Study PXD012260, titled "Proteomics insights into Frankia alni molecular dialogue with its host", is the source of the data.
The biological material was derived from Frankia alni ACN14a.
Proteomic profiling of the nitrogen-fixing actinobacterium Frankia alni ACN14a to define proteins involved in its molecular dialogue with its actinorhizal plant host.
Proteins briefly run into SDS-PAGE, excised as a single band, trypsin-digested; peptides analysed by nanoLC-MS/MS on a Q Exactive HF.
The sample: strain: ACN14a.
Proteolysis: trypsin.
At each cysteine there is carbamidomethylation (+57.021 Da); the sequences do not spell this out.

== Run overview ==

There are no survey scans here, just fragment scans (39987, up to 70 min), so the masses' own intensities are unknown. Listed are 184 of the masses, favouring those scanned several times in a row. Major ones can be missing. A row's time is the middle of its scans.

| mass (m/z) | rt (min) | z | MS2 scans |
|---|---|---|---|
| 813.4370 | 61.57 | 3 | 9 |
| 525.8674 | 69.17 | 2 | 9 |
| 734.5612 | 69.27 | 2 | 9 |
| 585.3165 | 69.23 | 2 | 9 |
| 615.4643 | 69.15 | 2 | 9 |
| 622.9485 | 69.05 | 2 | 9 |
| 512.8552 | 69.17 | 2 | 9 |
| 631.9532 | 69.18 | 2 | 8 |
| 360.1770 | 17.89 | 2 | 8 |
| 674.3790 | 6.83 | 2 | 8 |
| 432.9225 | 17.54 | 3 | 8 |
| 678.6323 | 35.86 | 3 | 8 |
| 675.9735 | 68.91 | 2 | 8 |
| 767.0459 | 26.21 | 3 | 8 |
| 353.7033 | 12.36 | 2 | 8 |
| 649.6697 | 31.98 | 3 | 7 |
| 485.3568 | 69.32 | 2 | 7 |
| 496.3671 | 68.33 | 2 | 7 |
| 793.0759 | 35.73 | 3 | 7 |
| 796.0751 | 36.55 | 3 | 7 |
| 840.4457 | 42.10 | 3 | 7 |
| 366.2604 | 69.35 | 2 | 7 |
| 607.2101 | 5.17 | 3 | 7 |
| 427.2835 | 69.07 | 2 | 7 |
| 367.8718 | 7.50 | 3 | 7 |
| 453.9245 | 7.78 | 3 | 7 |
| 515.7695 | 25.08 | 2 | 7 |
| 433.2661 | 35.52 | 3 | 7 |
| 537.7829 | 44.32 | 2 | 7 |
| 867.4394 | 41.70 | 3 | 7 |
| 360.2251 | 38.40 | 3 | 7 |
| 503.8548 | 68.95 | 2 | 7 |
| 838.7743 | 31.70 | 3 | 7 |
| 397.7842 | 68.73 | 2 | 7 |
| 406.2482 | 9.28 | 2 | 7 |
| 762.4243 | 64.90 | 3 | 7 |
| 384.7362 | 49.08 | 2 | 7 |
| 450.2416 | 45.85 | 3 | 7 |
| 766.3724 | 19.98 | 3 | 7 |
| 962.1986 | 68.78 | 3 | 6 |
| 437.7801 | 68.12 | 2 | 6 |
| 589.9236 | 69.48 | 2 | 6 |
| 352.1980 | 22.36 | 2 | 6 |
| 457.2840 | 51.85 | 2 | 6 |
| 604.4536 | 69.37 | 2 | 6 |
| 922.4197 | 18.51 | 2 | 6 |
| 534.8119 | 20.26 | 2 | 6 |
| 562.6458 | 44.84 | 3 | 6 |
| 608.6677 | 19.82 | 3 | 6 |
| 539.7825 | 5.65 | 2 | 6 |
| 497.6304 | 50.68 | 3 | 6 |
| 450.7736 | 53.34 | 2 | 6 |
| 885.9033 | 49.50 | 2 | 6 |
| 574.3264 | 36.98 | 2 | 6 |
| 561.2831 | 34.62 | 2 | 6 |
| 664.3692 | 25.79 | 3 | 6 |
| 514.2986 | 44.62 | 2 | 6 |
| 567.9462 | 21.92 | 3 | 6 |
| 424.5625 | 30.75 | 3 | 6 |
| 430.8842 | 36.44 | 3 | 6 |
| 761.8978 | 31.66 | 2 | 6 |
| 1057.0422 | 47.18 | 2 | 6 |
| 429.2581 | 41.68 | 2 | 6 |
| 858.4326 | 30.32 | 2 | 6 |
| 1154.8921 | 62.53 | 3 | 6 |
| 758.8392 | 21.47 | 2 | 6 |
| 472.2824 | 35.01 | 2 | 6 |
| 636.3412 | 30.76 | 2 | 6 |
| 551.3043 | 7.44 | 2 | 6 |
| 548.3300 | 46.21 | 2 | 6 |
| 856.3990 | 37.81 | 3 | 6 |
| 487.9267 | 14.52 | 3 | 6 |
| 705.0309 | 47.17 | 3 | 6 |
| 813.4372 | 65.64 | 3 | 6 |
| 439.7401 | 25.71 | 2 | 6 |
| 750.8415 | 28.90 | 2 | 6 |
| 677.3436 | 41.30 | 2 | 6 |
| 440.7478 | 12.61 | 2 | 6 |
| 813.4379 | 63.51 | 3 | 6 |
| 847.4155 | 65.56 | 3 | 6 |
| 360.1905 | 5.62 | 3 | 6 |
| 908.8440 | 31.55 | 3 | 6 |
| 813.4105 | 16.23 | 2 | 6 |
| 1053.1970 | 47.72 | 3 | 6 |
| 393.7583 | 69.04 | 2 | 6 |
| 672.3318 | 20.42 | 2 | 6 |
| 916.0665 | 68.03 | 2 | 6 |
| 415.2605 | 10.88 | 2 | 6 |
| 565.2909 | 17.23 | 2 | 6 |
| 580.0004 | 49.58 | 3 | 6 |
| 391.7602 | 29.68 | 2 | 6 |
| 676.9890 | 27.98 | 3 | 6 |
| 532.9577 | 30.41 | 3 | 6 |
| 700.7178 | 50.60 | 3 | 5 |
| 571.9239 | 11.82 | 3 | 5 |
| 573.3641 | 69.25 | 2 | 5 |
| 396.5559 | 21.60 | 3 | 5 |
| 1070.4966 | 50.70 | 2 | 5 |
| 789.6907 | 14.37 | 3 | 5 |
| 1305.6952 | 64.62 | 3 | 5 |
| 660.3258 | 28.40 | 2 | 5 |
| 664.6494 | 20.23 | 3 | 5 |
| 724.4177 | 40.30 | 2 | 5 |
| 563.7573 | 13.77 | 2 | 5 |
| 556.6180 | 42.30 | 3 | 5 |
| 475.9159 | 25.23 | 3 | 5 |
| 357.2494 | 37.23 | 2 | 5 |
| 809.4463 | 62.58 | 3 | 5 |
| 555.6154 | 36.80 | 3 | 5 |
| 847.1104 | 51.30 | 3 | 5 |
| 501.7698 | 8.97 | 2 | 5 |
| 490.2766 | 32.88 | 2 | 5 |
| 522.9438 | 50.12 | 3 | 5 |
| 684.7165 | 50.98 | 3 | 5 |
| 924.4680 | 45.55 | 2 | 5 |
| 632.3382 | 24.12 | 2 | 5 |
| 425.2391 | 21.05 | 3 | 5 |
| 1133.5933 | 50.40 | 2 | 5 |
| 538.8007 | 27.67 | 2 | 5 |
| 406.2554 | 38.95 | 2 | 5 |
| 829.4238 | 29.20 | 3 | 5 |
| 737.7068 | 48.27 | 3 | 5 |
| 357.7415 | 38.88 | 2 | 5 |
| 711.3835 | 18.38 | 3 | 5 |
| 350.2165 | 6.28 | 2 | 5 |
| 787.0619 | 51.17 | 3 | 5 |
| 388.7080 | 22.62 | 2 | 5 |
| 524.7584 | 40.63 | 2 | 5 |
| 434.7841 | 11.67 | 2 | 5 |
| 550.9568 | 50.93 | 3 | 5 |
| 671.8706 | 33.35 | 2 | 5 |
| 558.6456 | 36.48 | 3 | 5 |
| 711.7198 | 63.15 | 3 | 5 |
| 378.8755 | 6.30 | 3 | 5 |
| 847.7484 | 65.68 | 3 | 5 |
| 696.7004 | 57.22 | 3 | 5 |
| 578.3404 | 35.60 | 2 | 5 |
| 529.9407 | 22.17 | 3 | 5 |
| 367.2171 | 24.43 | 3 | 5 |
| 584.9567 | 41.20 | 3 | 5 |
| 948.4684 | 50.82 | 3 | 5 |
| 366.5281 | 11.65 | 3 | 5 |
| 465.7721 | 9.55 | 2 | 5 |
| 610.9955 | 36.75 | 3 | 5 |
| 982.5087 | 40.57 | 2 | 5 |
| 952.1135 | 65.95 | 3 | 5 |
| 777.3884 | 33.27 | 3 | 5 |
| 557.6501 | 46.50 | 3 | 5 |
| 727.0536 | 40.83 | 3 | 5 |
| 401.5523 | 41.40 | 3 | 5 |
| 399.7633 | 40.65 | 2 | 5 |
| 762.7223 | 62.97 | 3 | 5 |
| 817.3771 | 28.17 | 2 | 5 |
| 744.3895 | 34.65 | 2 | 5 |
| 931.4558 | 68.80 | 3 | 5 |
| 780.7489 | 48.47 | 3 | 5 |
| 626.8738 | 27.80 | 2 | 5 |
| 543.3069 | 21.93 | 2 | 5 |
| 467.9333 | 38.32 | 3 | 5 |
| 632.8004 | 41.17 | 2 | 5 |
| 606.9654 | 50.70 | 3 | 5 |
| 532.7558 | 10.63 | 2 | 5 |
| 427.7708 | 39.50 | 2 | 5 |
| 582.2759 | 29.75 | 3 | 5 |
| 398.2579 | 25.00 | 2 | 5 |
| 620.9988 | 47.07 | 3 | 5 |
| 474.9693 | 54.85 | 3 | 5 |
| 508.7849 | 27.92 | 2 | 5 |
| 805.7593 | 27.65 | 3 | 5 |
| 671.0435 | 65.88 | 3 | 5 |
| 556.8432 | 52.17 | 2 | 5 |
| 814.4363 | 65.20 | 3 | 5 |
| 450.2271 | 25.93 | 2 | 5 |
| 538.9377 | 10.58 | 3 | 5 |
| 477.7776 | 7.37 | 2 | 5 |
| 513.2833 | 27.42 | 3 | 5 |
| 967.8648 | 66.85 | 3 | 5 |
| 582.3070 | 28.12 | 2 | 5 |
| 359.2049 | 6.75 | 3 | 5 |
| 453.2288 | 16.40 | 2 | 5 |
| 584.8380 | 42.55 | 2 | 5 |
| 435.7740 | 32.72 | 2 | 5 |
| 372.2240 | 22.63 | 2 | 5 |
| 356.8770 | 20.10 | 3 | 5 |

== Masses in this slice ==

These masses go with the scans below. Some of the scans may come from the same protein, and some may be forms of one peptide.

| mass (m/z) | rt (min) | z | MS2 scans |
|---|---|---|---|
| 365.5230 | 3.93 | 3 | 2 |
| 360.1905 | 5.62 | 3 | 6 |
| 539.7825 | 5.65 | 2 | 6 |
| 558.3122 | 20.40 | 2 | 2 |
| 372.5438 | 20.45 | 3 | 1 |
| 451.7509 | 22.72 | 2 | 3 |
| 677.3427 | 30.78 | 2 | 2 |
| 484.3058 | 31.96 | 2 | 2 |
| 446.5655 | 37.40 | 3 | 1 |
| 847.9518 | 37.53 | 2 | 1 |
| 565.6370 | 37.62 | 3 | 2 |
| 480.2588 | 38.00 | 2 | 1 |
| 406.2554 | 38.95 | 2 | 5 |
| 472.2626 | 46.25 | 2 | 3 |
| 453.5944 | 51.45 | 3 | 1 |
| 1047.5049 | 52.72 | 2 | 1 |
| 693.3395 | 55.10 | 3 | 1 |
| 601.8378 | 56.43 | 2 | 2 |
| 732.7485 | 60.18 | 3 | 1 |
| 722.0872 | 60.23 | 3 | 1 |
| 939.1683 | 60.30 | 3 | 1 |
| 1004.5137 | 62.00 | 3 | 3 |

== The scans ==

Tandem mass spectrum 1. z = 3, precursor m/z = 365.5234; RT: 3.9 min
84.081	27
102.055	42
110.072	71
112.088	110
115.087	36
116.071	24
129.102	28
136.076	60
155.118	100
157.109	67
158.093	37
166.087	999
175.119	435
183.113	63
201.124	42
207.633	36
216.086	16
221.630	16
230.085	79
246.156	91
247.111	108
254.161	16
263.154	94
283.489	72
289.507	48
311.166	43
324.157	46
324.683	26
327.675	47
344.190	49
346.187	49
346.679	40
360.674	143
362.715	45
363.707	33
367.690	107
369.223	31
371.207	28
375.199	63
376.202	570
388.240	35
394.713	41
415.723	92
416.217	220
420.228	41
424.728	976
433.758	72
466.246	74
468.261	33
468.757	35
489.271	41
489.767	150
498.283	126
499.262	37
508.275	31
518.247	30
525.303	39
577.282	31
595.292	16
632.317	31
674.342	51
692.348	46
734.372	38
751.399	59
Ion assignments:
  102.06 imm(E)
  110.07 imm(H)
  112.09 imm(R-NH3)
  157.11 y1-H2O
  158.09 y1-NH3
  175.12 y1
  183.11 b2-CH4SO
  247.11 b2
  263.15 y4++
  283.49 y7+++
  324.16 internal PPE
  327.68 y5++
  344.19 precursor-CH4SO+++
  367.69 y6-NH3++
  376.20 y6++
  388.24 y3
  415.72 y7-H2O++
  416.22 y7-NH3++
  424.73 y7++
  508.28 y4-NH3
  525.30 y4
  577.28 internal PEHGR
  674.34 internal PPEHGR
  734.37 y6-NH3
  751.40 y6
Top candidate: VM(ox)PPEHGRR
Confidence: 0.99
Alternatives: n/a
Source protein: Oxidoreductase (FRAAL2452, Q0RMZ5)

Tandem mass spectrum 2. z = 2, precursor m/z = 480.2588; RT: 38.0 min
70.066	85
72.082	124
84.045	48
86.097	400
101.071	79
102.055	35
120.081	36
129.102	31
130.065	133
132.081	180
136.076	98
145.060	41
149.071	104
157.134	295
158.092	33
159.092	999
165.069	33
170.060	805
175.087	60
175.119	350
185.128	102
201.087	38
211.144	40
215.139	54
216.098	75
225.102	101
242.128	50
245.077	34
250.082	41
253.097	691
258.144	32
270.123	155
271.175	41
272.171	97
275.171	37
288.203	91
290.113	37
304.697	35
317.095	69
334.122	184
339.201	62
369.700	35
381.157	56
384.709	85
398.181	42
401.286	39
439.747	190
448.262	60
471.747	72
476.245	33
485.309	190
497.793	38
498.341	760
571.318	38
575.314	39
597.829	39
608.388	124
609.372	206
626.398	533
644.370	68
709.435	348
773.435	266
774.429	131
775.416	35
Ion assignments:
  70.07 imm(P)
  84.05 imm(Q-NH3)
  86.10 imm(L/I)
  101.07 imm(Q)
  158.09 y1-NH3
  159.09 imm(W)
  175.12 y1
  211.14 internal PL
  270.12 b2-CH4SO
  271.18 y2-NH3
  288.20 y2
  334.12 b2
  339.20 internal QPL
  398.18 b3-CH4SO
  401.29 y3
  448.26 precursor-CH4SO++
  471.75 precursor-NH3++
  498.34 y4
  609.37 y5-NH3
  626.40 y5
  709.44 y6-CH4SO
  773.44 y6
Top candidate: WM(ox)QPLLR
Confidence: 0.99
Alternatives: n/a
Source protein: Oxidoreductase (FRAAL2452, Q0RMZ5)

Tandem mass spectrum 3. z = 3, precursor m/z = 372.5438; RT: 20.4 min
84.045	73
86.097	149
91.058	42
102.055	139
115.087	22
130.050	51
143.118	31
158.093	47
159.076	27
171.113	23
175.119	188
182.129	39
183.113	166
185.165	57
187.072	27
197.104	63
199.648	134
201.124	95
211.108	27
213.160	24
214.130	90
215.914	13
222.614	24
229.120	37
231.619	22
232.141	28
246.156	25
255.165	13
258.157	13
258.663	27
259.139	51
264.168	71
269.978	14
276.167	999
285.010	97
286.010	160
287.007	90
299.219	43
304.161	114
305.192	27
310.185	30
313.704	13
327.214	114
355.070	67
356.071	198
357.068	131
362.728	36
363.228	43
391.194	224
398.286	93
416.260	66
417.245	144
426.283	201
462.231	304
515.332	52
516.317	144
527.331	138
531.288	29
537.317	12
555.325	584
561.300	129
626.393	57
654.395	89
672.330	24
Ion assignments:
  84.05 imm(E-H2O)
  86.10 imm(L/I)
  102.06 imm(E)
  143.12 internal VA-CO
  158.09 y1-NH3
  159.08 internal AD-CO
  171.11 internal VA
  175.12 y1
  185.17 internal LV-CO
  187.07 internal AD
  197.10 b2-NH3
  201.12 internal VE-CO
  211.11 internal VE-H2O
  213.16 internal LV
  214.13 b2
  222.61 y4-H2O++
  229.12 internal VE
  231.62 y4++
  258.16 y2-H2O
  259.14 y2-NH3
  276.17 y2
  299.22 a3
  310.19 b3-NH3
  327.21 b3
  391.19 y3
  398.29 a4
  426.28 b4
  462.23 y4
  527.33 a5
  537.32 b5-H2O
  555.33 b5
  561.30 y5
  654.40 b6
  672.33 y6-H2O
Top candidate: GRLVEVADTR
Confidence: 0.99
Alternatives: n/a
Source protein: Oxidoreductase (FRAAL2452, Q0RMZ5)

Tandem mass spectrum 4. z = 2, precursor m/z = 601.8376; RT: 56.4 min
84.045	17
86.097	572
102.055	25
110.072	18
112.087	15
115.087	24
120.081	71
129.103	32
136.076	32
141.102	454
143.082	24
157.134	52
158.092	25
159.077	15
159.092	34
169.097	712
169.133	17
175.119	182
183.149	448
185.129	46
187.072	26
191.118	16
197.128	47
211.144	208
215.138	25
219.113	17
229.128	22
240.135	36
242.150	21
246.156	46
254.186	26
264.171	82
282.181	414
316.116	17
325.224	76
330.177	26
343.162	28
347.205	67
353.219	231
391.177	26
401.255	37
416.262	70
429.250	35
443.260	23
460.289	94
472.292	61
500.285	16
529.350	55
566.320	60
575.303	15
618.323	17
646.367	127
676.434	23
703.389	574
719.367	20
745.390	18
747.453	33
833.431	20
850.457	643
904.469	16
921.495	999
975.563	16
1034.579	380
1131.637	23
Ion assignments:
  86.10 imm(L/I)
  112.09 imm(R-NH3)
  120.08 imm(F)
  141.10 a2
  157.13 internal IA-CO
  158.09 y1-NH3
  159.09 imm(W)
  169.10 b2
  175.12 y1
  183.15 internal PI-CO
  185.13 internal IA
  191.12 internal AF-CO
  197.13 internal LT-H2O
  211.14 internal PI
  215.14 internal LT
  219.11 internal AF
  229.13 y2-NH3
  246.16 y2
  254.19 a3
  264.17 b3-H2O
  282.18 b3
  325.22 a4
  330.18 y3-NH3
  347.21 y3
  353.22 b4
  391.18 internal FGW
  429.25 internal PIAF
  443.26 y4-NH3
  460.29 y4
  472.29 a5
  500.29 b5
  566.32 y10++
  646.37 y5
  703.39 y6
  833.43 y7-NH3
  850.46 y7
  904.47 y8-NH3
  921.50 y8
  1034.58 y9
  1131.64 y10
Top candidate: APIAFGWLTAR
Confidence: 0.99
Alternatives: n/a
Source protein: Oxidoreductase (FRAAL2452, Q0RMZ5)

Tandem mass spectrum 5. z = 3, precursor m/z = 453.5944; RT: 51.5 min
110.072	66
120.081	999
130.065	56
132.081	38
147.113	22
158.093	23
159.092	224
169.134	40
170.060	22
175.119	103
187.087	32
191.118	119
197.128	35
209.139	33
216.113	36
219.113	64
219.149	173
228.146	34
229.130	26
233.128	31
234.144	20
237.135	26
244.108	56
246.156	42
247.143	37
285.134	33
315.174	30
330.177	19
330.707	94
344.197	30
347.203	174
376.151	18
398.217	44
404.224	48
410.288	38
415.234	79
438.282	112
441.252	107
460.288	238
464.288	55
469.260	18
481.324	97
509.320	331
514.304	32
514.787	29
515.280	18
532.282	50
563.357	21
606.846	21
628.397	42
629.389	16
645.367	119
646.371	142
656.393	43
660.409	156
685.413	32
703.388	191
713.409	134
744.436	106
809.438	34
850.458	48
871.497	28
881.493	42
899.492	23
Against scan 4, the neutral mass is about 156.10 Da heavier. The peaks in common include that scan's y1, y2, y3, y4, y5, y6 and y7. Shifted by that mass: that scan's b3 to 438.28 (b4 here), b4 to 509.32 (b5 here), b5 to 656.39 (b6 here).
Ion assignments:
  120.08 imm(F)
  158.09 y1-NH3
  159.09 imm(W)
  175.12 y1
  191.12 internal AF-CO
  216.11 internal GW-CO
  219.11 internal AF
  228.15 b2
  229.13 y2-NH3
  244.11 internal GW
  246.16 y2
  315.17 y5-NH3++
  330.18 y3-NH3
  347.20 y3
  410.29 a4
  438.28 b4
  460.29 y4
  481.32 a5
  509.32 b5
  628.40 a6
  646.37 y5
  656.39 b6
  685.41 a7
  703.39 y6
  713.41 b7
  850.46 y7
  871.50 a8
  899.49 b8
Top candidate: RAPIAFGWLTAR
Confidence: 0.99
Alternatives: n/a
Source protein: Oxidoreductase (FRAAL2452, Q0RMZ5)
Likely co-fragmented peptide: VFPVFAVK (2+, m/z 453.78): y1 147.11, b2 247.14, b3 344.20, y4 464.29, y5 563.36, y6 660.41

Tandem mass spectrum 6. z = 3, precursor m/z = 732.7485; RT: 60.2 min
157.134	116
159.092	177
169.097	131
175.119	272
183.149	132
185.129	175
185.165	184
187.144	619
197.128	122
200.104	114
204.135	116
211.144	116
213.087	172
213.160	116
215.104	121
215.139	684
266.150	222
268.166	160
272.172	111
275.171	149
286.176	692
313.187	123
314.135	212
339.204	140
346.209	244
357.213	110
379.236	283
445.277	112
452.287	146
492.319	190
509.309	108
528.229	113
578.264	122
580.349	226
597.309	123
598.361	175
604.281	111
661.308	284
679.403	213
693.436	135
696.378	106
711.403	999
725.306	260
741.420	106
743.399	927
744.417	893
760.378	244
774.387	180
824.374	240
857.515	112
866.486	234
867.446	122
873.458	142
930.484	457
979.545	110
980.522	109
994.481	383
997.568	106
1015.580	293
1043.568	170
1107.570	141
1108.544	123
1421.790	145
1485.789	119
Ion assignments:
  175.12 y1
  187.14 a2
  197.13 b2-H2O
  200.10 internal AGA
  215.14 b2
  266.15 internal PPA
  268.17 b3-H2O
  286.18 b3
  313.19 internal ALAG
  339.20 internal GALP
  379.24 internal ALPP
  452.29 b5-H2O
  492.32 internal PPALL
  509.31 b6-H2O
  580.35 b7-H2O
  598.36 b7
  661.31 y5-CH4SO
  693.44 b8-H2O
  711.40 y13-CH4SO++
  725.31 y5
  743.40 y13++
  760.38 y6-CH4SO
  824.37 y6
  873.46 y7-CH4SO
  930.48 y8-CH4SO
  994.48 y8
  1043.57 y9-CH4SO
  1107.57 y9
  1421.79 y13-CH4SO
  1485.79 y13
Top candidate: TLALAGALPPALLGLVM(ox)QQM(ox)R
Confidence: 0.98
Alternatives: n/a
Source protein: Oxidoreductase (FRAAL2452, Q0RMZ5)

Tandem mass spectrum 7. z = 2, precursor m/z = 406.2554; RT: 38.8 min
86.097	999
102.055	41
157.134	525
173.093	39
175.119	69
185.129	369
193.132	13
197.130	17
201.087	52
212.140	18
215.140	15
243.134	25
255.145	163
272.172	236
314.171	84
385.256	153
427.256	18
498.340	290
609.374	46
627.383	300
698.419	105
Ion assignments:
  86.10 imm(L/I)
  102.06 imm(E)
  157.13 a2
  173.09 internal AE-CO
  175.12 y1
  185.13 b2
  201.09 internal AE
  215.14 internal EL-CO
  243.13 internal EL
  255.15 y2-NH3
  272.17 y2
  314.17 b3
  385.26 y3
  427.26 b4
  498.34 y4
  609.37 y5-H2O
  627.38 y5
  698.42 y6
Top candidate: LAELLPR
Confidence: 0.99
Alternatives: n/a
Source protein: Oxidoreductase (FRAAL2452, Q0RMZ5)

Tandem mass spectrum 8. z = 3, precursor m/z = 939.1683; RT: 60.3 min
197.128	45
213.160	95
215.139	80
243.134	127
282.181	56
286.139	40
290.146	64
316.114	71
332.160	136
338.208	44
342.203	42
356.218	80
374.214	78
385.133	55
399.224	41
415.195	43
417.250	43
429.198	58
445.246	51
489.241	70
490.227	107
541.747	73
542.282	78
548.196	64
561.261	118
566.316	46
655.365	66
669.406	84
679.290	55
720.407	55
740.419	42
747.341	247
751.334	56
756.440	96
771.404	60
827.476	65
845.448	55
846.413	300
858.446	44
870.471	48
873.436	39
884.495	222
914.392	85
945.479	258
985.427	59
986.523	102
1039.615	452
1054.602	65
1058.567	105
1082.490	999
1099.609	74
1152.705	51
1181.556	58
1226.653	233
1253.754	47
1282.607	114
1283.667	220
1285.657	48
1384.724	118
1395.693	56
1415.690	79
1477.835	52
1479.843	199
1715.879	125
Ion assignments:
  215.14 a2
  243.13 b2
  282.18 internal PAL
  290.15 y2
  316.11 internal AED
  332.16 internal PAY
  338.21 b3-H2O
  342.20 internal LLD
  356.22 b3
  415.20 y7-NH3++
  445.25 internal PAYL
  490.23 y4
  561.26 y5
  566.32 b5-H2O
  655.37 b6
  747.34 y6
  846.41 y7
  858.45 y16++
  945.48 y8
  986.52 b9
  1058.57 y9
  1099.61 b10
  1226.65 y11
  1384.72 y13
  1715.88 y16
Top candidate: ELLLDAPAYLPSFTGPALVVWAAEDR with an M+1 precursor
Confidence: 0.99
Alternatives: n/a
Source protein: Oxidoreductase (FRAAL2452, Q0RMZ5)

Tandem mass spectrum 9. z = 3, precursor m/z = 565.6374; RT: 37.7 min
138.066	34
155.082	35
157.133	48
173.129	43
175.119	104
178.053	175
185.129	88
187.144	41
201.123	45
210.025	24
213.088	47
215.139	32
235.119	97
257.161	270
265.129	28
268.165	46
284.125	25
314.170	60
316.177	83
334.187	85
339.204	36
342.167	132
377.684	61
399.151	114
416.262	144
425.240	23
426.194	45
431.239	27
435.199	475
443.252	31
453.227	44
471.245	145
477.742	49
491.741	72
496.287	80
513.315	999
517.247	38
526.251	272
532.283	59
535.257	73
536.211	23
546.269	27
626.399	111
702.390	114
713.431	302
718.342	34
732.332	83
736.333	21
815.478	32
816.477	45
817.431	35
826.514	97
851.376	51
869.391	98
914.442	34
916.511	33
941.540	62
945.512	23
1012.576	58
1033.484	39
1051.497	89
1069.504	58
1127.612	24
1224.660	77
Ion assignments:
  155.08 internal PG
  157.13 internal LA-CO
  173.13 internal LS-CO
  175.12 y1
  185.13 internal LA
  201.12 internal LS
  213.09 internal PD
  235.12 b2
  257.16 y5++
  268.17 internal LPG
  284.13 internal PDA
  316.18 b3-H2O
  334.19 b3
  339.20 internal PGLA
  342.17 b6++
  377.68 b7++
  399.15 internal PDAD
  416.26 y4
  426.19 b8-H2O++
  431.24 internal PVHP
  435.20 b8++
  443.25 a4
  471.25 b4
  491.74 b9++
  496.29 y5-NH3
  513.32 y5
  526.25 b10-H2O++
  535.26 b10++
  546.27 internal PVHPD
  626.40 y6
  713.43 y7
  826.51 y8
  851.38 b8-H2O
  869.39 b8
  941.54 y9
  1012.58 y10
  1051.50 b10-H2O
  1069.50 b10
  1127.61 y11
  1224.66 y12
Top candidate: HPVHPDADLSLPGLAR
Confidence: 0.99
Alternatives: n/a
Source protein: Oxidoreductase (FRAAL2452, Q0RMZ5)

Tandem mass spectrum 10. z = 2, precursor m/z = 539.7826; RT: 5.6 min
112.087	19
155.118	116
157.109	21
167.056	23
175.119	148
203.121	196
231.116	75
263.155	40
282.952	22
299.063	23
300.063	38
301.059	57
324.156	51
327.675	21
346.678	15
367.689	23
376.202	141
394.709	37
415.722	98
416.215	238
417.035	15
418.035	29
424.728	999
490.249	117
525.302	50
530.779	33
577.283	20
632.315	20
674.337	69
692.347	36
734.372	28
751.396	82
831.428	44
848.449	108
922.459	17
Against scan 1, this peptide measures about 16.00 Da lighter. Shared peaks include that scan's y1, y4, y4++, y5++, y6, y6++ and y7++. Moved by the same mass: scan 1's b2 to 231.12.
Ion assignments:
  112.09 imm(R-NH3)
  157.11 y1-H2O
  175.12 y1
  203.12 a2
  231.12 b2
  263.16 y4++
  324.16 internal PPE
  327.68 y5++
  367.69 y6-NH3++
  376.20 y6++
  415.72 y7-H2O++
  416.22 y7-NH3++
  424.73 y7++
  490.25 y8++
  525.30 y4
  530.78 precursor-H2O++
  577.28 internal PEHGR
  674.34 internal PPEHGR
  734.37 y6-NH3
  751.40 y6
  831.43 y7-NH3
  848.45 y7
Top candidate: VMPPEHGRR
Confidence: 0.99
Alternatives: n/a
Source protein: Oxidoreductase (FRAAL2452, Q0RMZ5)

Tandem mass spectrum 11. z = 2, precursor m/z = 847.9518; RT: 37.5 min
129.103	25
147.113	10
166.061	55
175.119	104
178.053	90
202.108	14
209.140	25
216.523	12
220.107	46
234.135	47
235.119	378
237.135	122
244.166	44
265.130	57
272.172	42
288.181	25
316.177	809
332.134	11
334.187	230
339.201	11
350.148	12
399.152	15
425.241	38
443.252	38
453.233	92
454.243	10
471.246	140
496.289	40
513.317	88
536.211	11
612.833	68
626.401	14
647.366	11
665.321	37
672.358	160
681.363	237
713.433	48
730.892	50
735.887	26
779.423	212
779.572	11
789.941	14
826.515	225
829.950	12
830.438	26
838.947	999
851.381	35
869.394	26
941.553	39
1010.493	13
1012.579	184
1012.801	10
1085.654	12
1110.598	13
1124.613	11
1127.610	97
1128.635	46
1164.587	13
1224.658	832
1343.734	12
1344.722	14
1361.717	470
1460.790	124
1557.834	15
Same neutral mass as scan 9, in a different charge state and at about the same time. The peaks in common include scan 9's y1, y5, y6, y7, y8, y10, y11 and y12.
Ion assignments:
  175.12 y1
  209.14 internal VH-CO
  235.12 b2
  237.14 internal VH
  316.18 b3-H2O
  334.19 b3
  339.20 internal PGLA
  350.15 internal HPD
  399.15 internal PDAD
  443.25 a4
  453.23 b4-H2O
  471.25 b4
  496.29 y5-NH3
  513.32 y5
  612.83 y12++
  626.40 y6
  665.32 b6-H2O
  672.36 y13-H2O++
  681.36 y13++
  713.43 y7
  730.89 y14++
  779.42 y15++
  826.52 y8
  838.95 precursor-H2O++
  851.38 b8-H2O
  869.39 b8
  1012.58 y10
  1127.61 y11
  1164.59 b11-H2O
  1224.66 y12
  1361.72 y13
  1460.79 y14
  1557.83 y15
Top candidate: HPVHPDADLSLPGLAR
Confidence: 0.99
Alternatives: n/a
Source protein: Oxidoreductase (FRAAL2452, Q0RMZ5)

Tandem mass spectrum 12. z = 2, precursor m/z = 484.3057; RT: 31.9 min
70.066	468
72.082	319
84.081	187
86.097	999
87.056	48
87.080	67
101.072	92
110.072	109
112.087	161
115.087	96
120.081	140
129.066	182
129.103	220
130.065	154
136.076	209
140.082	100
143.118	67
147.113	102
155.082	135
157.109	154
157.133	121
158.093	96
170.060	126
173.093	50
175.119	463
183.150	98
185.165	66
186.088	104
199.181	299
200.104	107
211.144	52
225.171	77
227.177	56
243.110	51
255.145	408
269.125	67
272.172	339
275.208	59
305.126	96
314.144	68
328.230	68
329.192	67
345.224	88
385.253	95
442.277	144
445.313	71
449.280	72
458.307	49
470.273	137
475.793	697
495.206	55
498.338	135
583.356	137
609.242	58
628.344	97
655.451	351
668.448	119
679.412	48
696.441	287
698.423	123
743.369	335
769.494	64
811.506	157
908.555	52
Compared with scan 7, the neutral mass is about 156.10 Da heavier. Shared peaks include that scan's y1, y2, y3, y4 and y6. Shifted by that mass: that scan's b3 to 470.27 (b4 here), b4 to 583.36 (b5 here).
Ion assignments:
  70.07 imm(P)
  86.10 imm(L/I)
  112.09 imm(R-NH3)
  157.11 y1-H2O
  158.09 y1-NH3
  175.12 y1
  183.15 internal LP-CO
  199.18 internal LL-CO
  211.14 internal LP
  227.18 internal LL
  255.15 y2-NH3
  272.17 y2
  385.25 y3
  442.28 a4
  470.27 b4
  475.79 precursor-NH3++
  498.34 y4
  583.36 b5
  668.45 a6
  679.41 b6-NH3
  696.44 b6
  698.42 y6
  811.51 y7
Top candidate: RLAELLPR
Confidence: 0.99
Alternatives: n/a
Source protein: Oxidoreductase (FRAAL2452, Q0RMZ5)

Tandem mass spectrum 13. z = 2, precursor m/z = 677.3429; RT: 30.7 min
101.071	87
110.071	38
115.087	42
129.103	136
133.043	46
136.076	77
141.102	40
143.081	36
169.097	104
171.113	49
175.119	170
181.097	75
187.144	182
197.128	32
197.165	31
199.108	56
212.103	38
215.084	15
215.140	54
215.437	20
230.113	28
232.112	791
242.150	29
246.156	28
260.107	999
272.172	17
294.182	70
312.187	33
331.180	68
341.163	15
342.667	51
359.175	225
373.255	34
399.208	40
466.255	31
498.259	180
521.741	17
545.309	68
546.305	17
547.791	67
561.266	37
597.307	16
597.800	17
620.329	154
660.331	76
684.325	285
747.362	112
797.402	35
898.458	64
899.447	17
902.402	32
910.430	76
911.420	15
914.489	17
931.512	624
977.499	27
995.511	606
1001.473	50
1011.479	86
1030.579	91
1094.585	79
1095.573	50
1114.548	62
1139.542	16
Ion assignments:
  110.07 imm(H)
  133.04 a1
  171.11 internal PT-CO
  175.12 y1
  181.10 internal PT-H2O
  187.14 internal TL-CO
  197.13 internal VP
  199.11 internal PT
  215.14 internal TL
  232.11 a2
  260.11 b2
  331.18 a3
  341.16 b3-H2O
  342.67 y6++
  359.18 b3
  399.21 y7++
  498.26 y9++
  547.79 y10++
  620.33 y6-CH4SO
  684.33 y6
  797.40 y7
  898.46 y8
  931.51 y9-CH4SO
  977.50 y9-H2O
  995.51 y9
  1030.58 y10-CH4SO
  1094.59 y10
Top candidate: CVVPTLPM(ox)GAHR
Confidence: 0.99
Alternatives: n/a
Source protein: Oxidoreductase (FRAAL2452, Q0RMZ5)

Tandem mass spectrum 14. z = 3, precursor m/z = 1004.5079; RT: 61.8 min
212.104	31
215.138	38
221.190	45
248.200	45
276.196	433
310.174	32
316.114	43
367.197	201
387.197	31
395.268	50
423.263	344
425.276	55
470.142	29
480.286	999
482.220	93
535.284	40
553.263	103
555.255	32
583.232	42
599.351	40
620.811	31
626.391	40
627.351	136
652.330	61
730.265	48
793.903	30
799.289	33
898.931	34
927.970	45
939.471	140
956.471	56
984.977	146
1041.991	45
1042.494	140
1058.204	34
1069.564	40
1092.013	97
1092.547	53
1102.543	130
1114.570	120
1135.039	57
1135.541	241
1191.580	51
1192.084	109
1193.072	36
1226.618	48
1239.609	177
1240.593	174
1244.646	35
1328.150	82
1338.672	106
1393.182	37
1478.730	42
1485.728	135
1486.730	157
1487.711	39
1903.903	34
Ion assignments: nothing assigned
Top candidate: unknown

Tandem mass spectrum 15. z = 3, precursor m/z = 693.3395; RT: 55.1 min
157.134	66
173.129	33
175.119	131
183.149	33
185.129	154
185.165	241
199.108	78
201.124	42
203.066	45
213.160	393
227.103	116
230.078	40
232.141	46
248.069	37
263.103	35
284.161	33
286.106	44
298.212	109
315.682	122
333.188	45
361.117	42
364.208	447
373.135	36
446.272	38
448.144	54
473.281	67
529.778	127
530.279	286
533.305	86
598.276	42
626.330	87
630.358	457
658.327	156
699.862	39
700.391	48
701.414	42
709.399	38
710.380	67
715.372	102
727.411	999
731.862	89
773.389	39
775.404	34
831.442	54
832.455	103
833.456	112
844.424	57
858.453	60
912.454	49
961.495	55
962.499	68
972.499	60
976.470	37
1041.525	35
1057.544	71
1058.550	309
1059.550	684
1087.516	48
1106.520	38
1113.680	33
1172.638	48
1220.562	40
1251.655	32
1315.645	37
Ion assignments:
  157.13 a2
  173.13 internal SL-CO
  175.12 y1
  185.13 b2
  185.17 internal LV-CO
  201.12 internal SL
  213.16 internal LV
  230.08 internal DN
  232.14 y2
  248.07 internal SC
  263.10 internal FD
  298.21 b3
  315.68 y6++
  333.19 y3
  361.12 internal CEA
  364.21 y7++
  446.27 y4
  533.31 y5
  626.33 b6-H2O
  630.36 y6
  709.40 y7-H2O
  710.38 y7-NH3
  727.41 y7
  773.39 b7
  844.42 b8
  858.45 y8
  972.50 y9
  1087.52 y10
  1106.52 b10
  1220.56 b11
Top candidate: IALVSCEAFDNMPPSLTGR
Confidence: 0.99
Alternatives: n/a
Source protein: Oxidoreductase (FRAAL2452, Q0RMZ5)

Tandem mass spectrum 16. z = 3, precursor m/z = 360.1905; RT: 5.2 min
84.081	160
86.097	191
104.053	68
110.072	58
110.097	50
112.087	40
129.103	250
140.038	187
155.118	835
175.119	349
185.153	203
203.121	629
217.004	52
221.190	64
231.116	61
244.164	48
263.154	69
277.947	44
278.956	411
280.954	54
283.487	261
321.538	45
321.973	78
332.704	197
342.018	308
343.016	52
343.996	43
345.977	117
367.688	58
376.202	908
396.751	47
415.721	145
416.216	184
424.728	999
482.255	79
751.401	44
The same neutral mass as scan 10, at another charge and at about the same time. Recurring here: scan 10's b2, y1, y4++, y6, y6++ and y7++.
Ion assignments:
  104.05 imm(M)
  110.07 imm(H)
  112.09 imm(R-NH3)
  175.12 y1
  203.12 a2
  231.12 b2
  263.15 y4++
  283.49 y7+++
  367.69 y6-NH3++
  376.20 y6++
  415.72 y7-H2O++
  416.22 y7-NH3++
  424.73 y7++
  751.40 y6
Top candidate: VMPPEHGRR
Confidence: 0.99
Alternatives: n/a
Source protein: Oxidoreductase (FRAAL2452, Q0RMZ5)

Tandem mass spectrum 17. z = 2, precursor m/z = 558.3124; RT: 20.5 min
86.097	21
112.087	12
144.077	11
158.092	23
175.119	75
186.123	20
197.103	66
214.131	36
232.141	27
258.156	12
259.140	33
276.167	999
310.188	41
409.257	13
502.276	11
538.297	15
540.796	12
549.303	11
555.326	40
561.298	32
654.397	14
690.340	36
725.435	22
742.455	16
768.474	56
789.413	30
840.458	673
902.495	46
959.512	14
Same neutral mass as scan 3, at another charge and at about the same time. The peaks in common include that scan's b2, b5, b6, y1, y2 and y5.
Ion assignments:
  86.10 imm(L/I)
  112.09 imm(R-NH3)
  158.09 y1-NH3
  175.12 y1
  197.10 b2-NH3
  214.13 b2
  258.16 y2-H2O
  259.14 y2-NH3
  276.17 y2
  310.19 b3-NH3
  409.26 b4-NH3
  538.30 b5-NH3
  549.30 precursor-H2O++
  555.33 b5
  561.30 y5
  654.40 b6
  690.34 y6
  725.44 b7
  789.41 y7
  840.46 b8
  902.50 y8
Top candidate: GRLVEVADTR
Confidence: 0.99
Alternatives: n/a
Source protein: Oxidoreductase (FRAAL2452, Q0RMZ5)

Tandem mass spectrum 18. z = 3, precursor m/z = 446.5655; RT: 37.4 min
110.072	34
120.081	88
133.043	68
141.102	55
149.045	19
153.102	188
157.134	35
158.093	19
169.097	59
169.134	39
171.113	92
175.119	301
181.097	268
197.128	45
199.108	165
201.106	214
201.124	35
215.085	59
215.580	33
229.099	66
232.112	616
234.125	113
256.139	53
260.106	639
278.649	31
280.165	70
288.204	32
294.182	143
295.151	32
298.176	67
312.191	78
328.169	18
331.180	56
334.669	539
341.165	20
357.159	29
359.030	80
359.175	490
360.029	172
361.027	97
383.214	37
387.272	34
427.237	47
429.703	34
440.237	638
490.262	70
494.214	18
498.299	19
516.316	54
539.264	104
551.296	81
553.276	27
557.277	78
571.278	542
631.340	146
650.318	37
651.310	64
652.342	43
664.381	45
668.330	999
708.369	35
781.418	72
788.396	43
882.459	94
Relative to scan 13, the neutral mass is about 16.00 Da lighter. Shared peaks include that scan's b2, b3 and y1. Moved by the same mass, divided by the ion's charge: scan 13's y6 to 668.33, y6++ to 334.67, y7 to 781.42, y8 to 882.46, y9++ to 490.26.
Ion assignments:
  110.07 imm(H)
  133.04 a1
  158.09 y1-NH3
  169.13 internal VP-CO
  171.11 internal PT-CO
  175.12 y1
  181.10 internal PT-H2O
  197.13 internal VP
  199.11 internal PT
  201.11 internal PM-CO
  229.10 internal PM
  232.11 a2
  260.11 b2
  280.17 internal VPT-H2O
  294.18 internal PTL-H2O
  295.15 y2-NH3
  298.18 internal VPT
  312.19 internal PTL
  331.18 a3
  334.67 y6++
  341.17 b3-H2O
  357.16 internal PMGA
  359.18 b3
  383.21 y3
  440.24 y4
  490.26 y9++
  539.26 b5-H2O
  557.28 b5
  571.28 y5
  651.31 y6-NH3
  668.33 y6
  781.42 y7
  882.46 y8
Top candidate: CVVPTLPMGAHR
Confidence: 0.99
Alternatives: n/a
Source protein: Oxidoreductase (FRAAL2452, Q0RMZ5)

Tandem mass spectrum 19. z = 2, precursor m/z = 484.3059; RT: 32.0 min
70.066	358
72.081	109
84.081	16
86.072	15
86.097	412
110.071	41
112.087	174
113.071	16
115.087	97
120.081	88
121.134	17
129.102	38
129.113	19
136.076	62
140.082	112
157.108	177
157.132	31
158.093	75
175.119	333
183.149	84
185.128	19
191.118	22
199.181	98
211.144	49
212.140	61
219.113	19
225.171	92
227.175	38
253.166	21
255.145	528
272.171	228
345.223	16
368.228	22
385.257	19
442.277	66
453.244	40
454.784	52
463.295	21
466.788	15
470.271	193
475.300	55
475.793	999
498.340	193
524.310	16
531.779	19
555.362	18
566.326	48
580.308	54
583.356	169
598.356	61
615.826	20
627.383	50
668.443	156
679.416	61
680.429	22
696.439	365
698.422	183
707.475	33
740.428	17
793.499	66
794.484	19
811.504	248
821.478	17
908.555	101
The same precursor as scan 12 and at about the same time. The peaks in common include that scan's b5, b6, y1, y2, y3, y4, y6 and y7.
Ion assignments:
  70.07 imm(P)
  86.10 imm(L/I)
  112.09 imm(R-NH3)
  129.11 a1
  157.11 y1-H2O
  157.13 internal LA-CO
  158.09 y1-NH3
  175.12 y1
  183.15 internal LP-CO
  185.13 internal LA
  199.18 internal LL-CO
  211.14 internal LP
  227.18 internal LL
  253.17 b2-NH3
  255.15 y2-NH3
  272.17 y2
  368.23 y3-NH3
  385.26 y3
  442.28 a4
  453.24 b4-NH3
  470.27 b4
  475.30 precursor-H2O++
  475.79 precursor-NH3++
  498.34 y4
  555.36 a5
  566.33 b5-NH3
  583.36 b5
  627.38 y5
  668.44 a6
  679.42 b6-NH3
  696.44 b6
  698.42 y6
  793.50 b7
  794.48 y7-NH3
  811.50 y7
Top candidate: RLAELLPR
Confidence: 0.99
Alternatives: n/a
Source protein: Oxidoreductase (FRAAL2452, Q0RMZ5)

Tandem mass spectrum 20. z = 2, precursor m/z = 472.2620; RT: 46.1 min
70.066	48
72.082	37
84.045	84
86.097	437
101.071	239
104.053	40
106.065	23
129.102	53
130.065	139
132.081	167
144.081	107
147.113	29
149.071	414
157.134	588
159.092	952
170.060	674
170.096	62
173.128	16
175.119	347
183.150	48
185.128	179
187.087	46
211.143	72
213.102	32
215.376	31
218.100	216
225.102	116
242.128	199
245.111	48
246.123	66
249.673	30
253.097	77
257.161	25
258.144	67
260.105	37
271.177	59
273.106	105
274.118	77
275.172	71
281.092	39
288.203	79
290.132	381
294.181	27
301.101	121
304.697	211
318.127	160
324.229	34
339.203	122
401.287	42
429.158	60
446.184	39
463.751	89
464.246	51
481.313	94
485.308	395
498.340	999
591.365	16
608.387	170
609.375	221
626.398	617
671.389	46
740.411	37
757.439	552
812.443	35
Relative to scan 2, this peptide measures about 15.99 Da lighter. Recurring here: scan 2's y1, y2, y3, y4 and y5. Shifted by that mass: scan 2's b2 to 318.13, y6 to 757.44.
Ion assignments:
  70.07 imm(P)
  84.05 imm(Q-NH3)
  86.10 imm(L/I)
  101.07 imm(Q)
  104.05 imm(M)
  159.09 imm(W)
  175.12 y1
  183.15 internal PL-CO
  211.14 internal PL
  249.67 y4++
  260.11 internal MQ
  271.18 y2-NH3
  288.20 y2
  290.13 a2
  318.13 b2
  324.23 internal PLL
  339.20 internal QPL
  401.29 y3
  429.16 b3-NH3
  446.18 b3
  463.75 precursor-NH3++
  481.31 y4-NH3
  498.34 y4
  609.38 y5-NH3
  626.40 y5
  740.41 y6-NH3
  757.44 y6
Top candidate: WMQPLLR
Confidence: 0.99
Alternatives: n/a
Source protein: Oxidoreductase (FRAAL2452, Q0RMZ5)

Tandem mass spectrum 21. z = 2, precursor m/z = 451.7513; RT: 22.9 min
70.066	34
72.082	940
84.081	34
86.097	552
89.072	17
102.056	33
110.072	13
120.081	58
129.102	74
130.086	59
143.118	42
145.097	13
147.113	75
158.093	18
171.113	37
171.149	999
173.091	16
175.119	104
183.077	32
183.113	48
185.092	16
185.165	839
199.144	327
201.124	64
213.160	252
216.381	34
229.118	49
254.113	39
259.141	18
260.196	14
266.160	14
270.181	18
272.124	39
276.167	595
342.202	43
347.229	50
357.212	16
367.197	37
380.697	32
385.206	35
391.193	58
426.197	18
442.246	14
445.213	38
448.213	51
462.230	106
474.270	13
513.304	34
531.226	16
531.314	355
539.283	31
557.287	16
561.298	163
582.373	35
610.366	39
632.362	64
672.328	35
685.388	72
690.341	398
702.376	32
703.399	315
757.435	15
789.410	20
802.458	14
Against scan 3, the neutral mass is about 213.12 Da lighter. Recurring here: that scan's y1, y2, y3, y4 and y5. Moved by the same mass: scan 3's b4 to 213.16 (b2 here), b5 to 342.20 (b3 here).
Ion assignments:
  72.08 imm(V)
  86.10 imm(L/I)
  102.06 imm(E)
  143.12 internal VA-CO
  158.09 y1-NH3
  171.11 internal VA
  175.12 y1
  185.17 a2
  201.12 internal VE-CO
  213.16 b2
  229.12 internal VE
  259.14 y2-NH3
  276.17 y2
  342.20 b3
  391.19 y3
  462.23 y4
  561.30 y5
  672.33 y6-H2O
  690.34 y6
  789.41 y7
Top candidate: LVEVADTR
Confidence: 0.99
Alternatives: n/a
Source protein: Oxidoreductase (FRAAL2452, Q0RMZ5)
Likely co-fragmented peptide: VVATPSSLK (2+, m/z 451.27): y1 147.11, b2 199.14, y2 260.20, b3 270.18, y3 347.23, y5 531.31, y6 632.36, y7 703.40

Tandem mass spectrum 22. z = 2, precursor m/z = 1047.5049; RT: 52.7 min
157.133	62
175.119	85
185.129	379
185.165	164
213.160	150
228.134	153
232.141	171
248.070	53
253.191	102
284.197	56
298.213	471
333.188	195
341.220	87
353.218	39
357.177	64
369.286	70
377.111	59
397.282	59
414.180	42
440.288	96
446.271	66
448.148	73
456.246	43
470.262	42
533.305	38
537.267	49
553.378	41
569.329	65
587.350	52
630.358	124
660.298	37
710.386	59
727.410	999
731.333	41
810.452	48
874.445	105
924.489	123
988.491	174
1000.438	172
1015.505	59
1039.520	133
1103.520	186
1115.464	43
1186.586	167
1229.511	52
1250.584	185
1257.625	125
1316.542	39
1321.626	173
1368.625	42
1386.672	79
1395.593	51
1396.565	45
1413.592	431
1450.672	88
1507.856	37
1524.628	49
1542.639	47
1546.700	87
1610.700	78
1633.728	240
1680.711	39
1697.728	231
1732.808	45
Compared with scan 15, the neutral mass is about 16.00 Da heavier. Recurring here: that scan's b3, y1, y2, y3, y4, y5, y6 and y7. Moved by the same mass: scan 15's y8 to 874.45, y9 to 988.49, y10 to 1103.52.
Ion assignments:
  157.13 a2
  175.12 y1
  185.13 b2
  185.17 internal LV-CO
  213.16 internal LV
  232.14 y2
  248.07 internal SC
  284.20 internal ALV
  298.21 b3
  333.19 y3
  369.29 a4
  377.11 internal SCE
  397.28 b4
  446.27 y4
  448.15 internal SCEA
  456.25 internal PSLTG
  533.31 y5
  630.36 y6
  710.39 y7-NH3
  727.41 y7
  810.45 y8-CH4SO
  874.45 y8
  924.49 y9-CH4SO
  988.49 y9
  1015.51 precursor-CH4SO++
  1039.52 y10-CH4SO
  1103.52 y10
  1186.59 y11-CH4SO
  1250.58 y11
  1257.63 y12-CH4SO
  1321.63 y12
  1386.67 y13-CH4SO
  1450.67 y13
  1546.70 y14-CH4SO
  1610.70 y14
  1633.73 y15-CH4SO
  1680.71 y15-NH3
  1697.73 y15
  1732.81 y16-CH4SO
Top candidate: IALVSCEAFDNM(ox)PPSLTGR
Confidence: 0.99
Alternatives: n/a
Source protein: Oxidoreductase (FRAAL2452, Q0RMZ5)

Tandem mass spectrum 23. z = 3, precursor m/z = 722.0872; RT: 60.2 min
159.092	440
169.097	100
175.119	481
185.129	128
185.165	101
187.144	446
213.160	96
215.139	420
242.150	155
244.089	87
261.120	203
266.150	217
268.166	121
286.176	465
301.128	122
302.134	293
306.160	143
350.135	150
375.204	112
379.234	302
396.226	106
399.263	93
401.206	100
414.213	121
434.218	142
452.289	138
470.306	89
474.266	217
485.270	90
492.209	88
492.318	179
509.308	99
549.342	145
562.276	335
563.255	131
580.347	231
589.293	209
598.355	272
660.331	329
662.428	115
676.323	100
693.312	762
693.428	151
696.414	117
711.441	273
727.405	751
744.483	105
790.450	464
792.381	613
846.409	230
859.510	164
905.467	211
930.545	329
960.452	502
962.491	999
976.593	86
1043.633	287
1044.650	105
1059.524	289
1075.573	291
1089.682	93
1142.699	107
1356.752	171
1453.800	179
Relative to scan 6, the neutral mass is about 31.98 Da lighter. Recurring here: scan 6's b2, b3, b7 and y1. Moved by the same mass: that scan's y5 to 693.31, y6 to 792.38, y8 to 962.49, y9 to 1075.57, y13 to 1453.80.
Ion assignments:
  169.10 internal PA
  175.12 y1
  185.13 internal LA
  185.17 internal LV-CO
  187.14 a2
  213.16 internal LV
  215.14 b2
  242.15 internal LAG
  266.15 internal PPA
  268.17 b3-H2O
  286.18 b3
  306.16 y2
  379.23 internal ALPP
  399.26 b4
  434.22 y3
  452.29 b5-H2O
  492.32 internal PPALL
  509.31 b6-H2O
  549.34 internal PPALLG
  562.28 y4
  580.35 b7-H2O
  598.36 b7
  693.31 y5
  693.43 b8-H2O
  711.44 b8
  727.41 y13++
  792.38 y6
  905.47 y7
  962.49 y8
  976.59 b11
  1075.57 y9
  1356.75 y12
  1453.80 y13
Top candidate: TLALAGALPPALLGLVMQQMR
Confidence: 0.90
Alternatives: n/a
Source protein: Oxidoreductase (FRAAL2452, Q0RMZ5)

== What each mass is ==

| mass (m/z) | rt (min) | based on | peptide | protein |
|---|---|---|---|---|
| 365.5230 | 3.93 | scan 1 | VM(ox)PPEHGRR | Oxidoreductase (Q0RMZ5) |
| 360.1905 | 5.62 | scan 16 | VMPPEHGRR | Oxidoreductase (Q0RMZ5) |
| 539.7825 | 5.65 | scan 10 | VMPPEHGRR | Oxidoreductase (Q0RMZ5) |
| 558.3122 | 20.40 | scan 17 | GRLVEVADTR | Oxidoreductase (Q0RMZ5) |
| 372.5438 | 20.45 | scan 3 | GRLVEVADTR | Oxidoreductase (Q0RMZ5) |
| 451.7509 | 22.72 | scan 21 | LVEVADTR | Oxidoreductase (Q0RMZ5) |
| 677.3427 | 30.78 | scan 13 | CVVPTLPM(ox)GAHR | Oxidoreductase (Q0RMZ5) |
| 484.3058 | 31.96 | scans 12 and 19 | RLAELLPR | Oxidoreductase (Q0RMZ5) |
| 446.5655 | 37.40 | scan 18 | CVVPTLPMGAHR | Oxidoreductase (Q0RMZ5) |
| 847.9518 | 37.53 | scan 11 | HPVHPDADLSLPGLAR | Oxidoreductase (Q0RMZ5) |
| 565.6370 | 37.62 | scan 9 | HPVHPDADLSLPGLAR | Oxidoreductase (Q0RMZ5) |
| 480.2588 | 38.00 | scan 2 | WM(ox)QPLLR | Oxidoreductase (Q0RMZ5) |
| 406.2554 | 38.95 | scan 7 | LAELLPR | Oxidoreductase (Q0RMZ5) |
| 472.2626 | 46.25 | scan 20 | WMQPLLR | Oxidoreductase (Q0RMZ5) |
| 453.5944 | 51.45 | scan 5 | RAPIAFGWLTAR | Oxidoreductase (Q0RMZ5) |
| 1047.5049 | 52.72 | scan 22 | IALVSCEAFDNM(ox)PPSLTGR | Oxidoreductase (Q0RMZ5) |
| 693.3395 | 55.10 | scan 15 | IALVSCEAFDNMPPSLTGR | Oxidoreductase (Q0RMZ5) |
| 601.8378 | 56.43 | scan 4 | APIAFGWLTAR | Oxidoreductase (Q0RMZ5) |
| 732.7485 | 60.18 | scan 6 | TLALAGALPPALLGLVM(ox)QQM(ox)R | Oxidoreductase (Q0RMZ5) |
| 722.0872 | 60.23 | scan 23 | TLALAGALPPALLGLVMQQMR | Oxidoreductase (Q0RMZ5) |
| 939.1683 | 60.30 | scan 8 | ELLLDAPAYLPSFTGPALVVWAAEDR with an M+1 precursor | Oxidoreductase (Q0RMZ5) |
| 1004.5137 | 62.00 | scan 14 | unassigned | - |

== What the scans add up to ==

- Scans 1, 2, 3, 4, 5, 6, 7, 8, 9, 10, 11, 12, 13, 15, 16, 17, 18, 19, 20, 21, 22 and 23: 13 peptides of Oxidoreductase (FRAAL2452, Q0RMZ5). These scans cover residues 88-115, 160-199, 205-216, 224-230 and 254-305 of its 350 residues.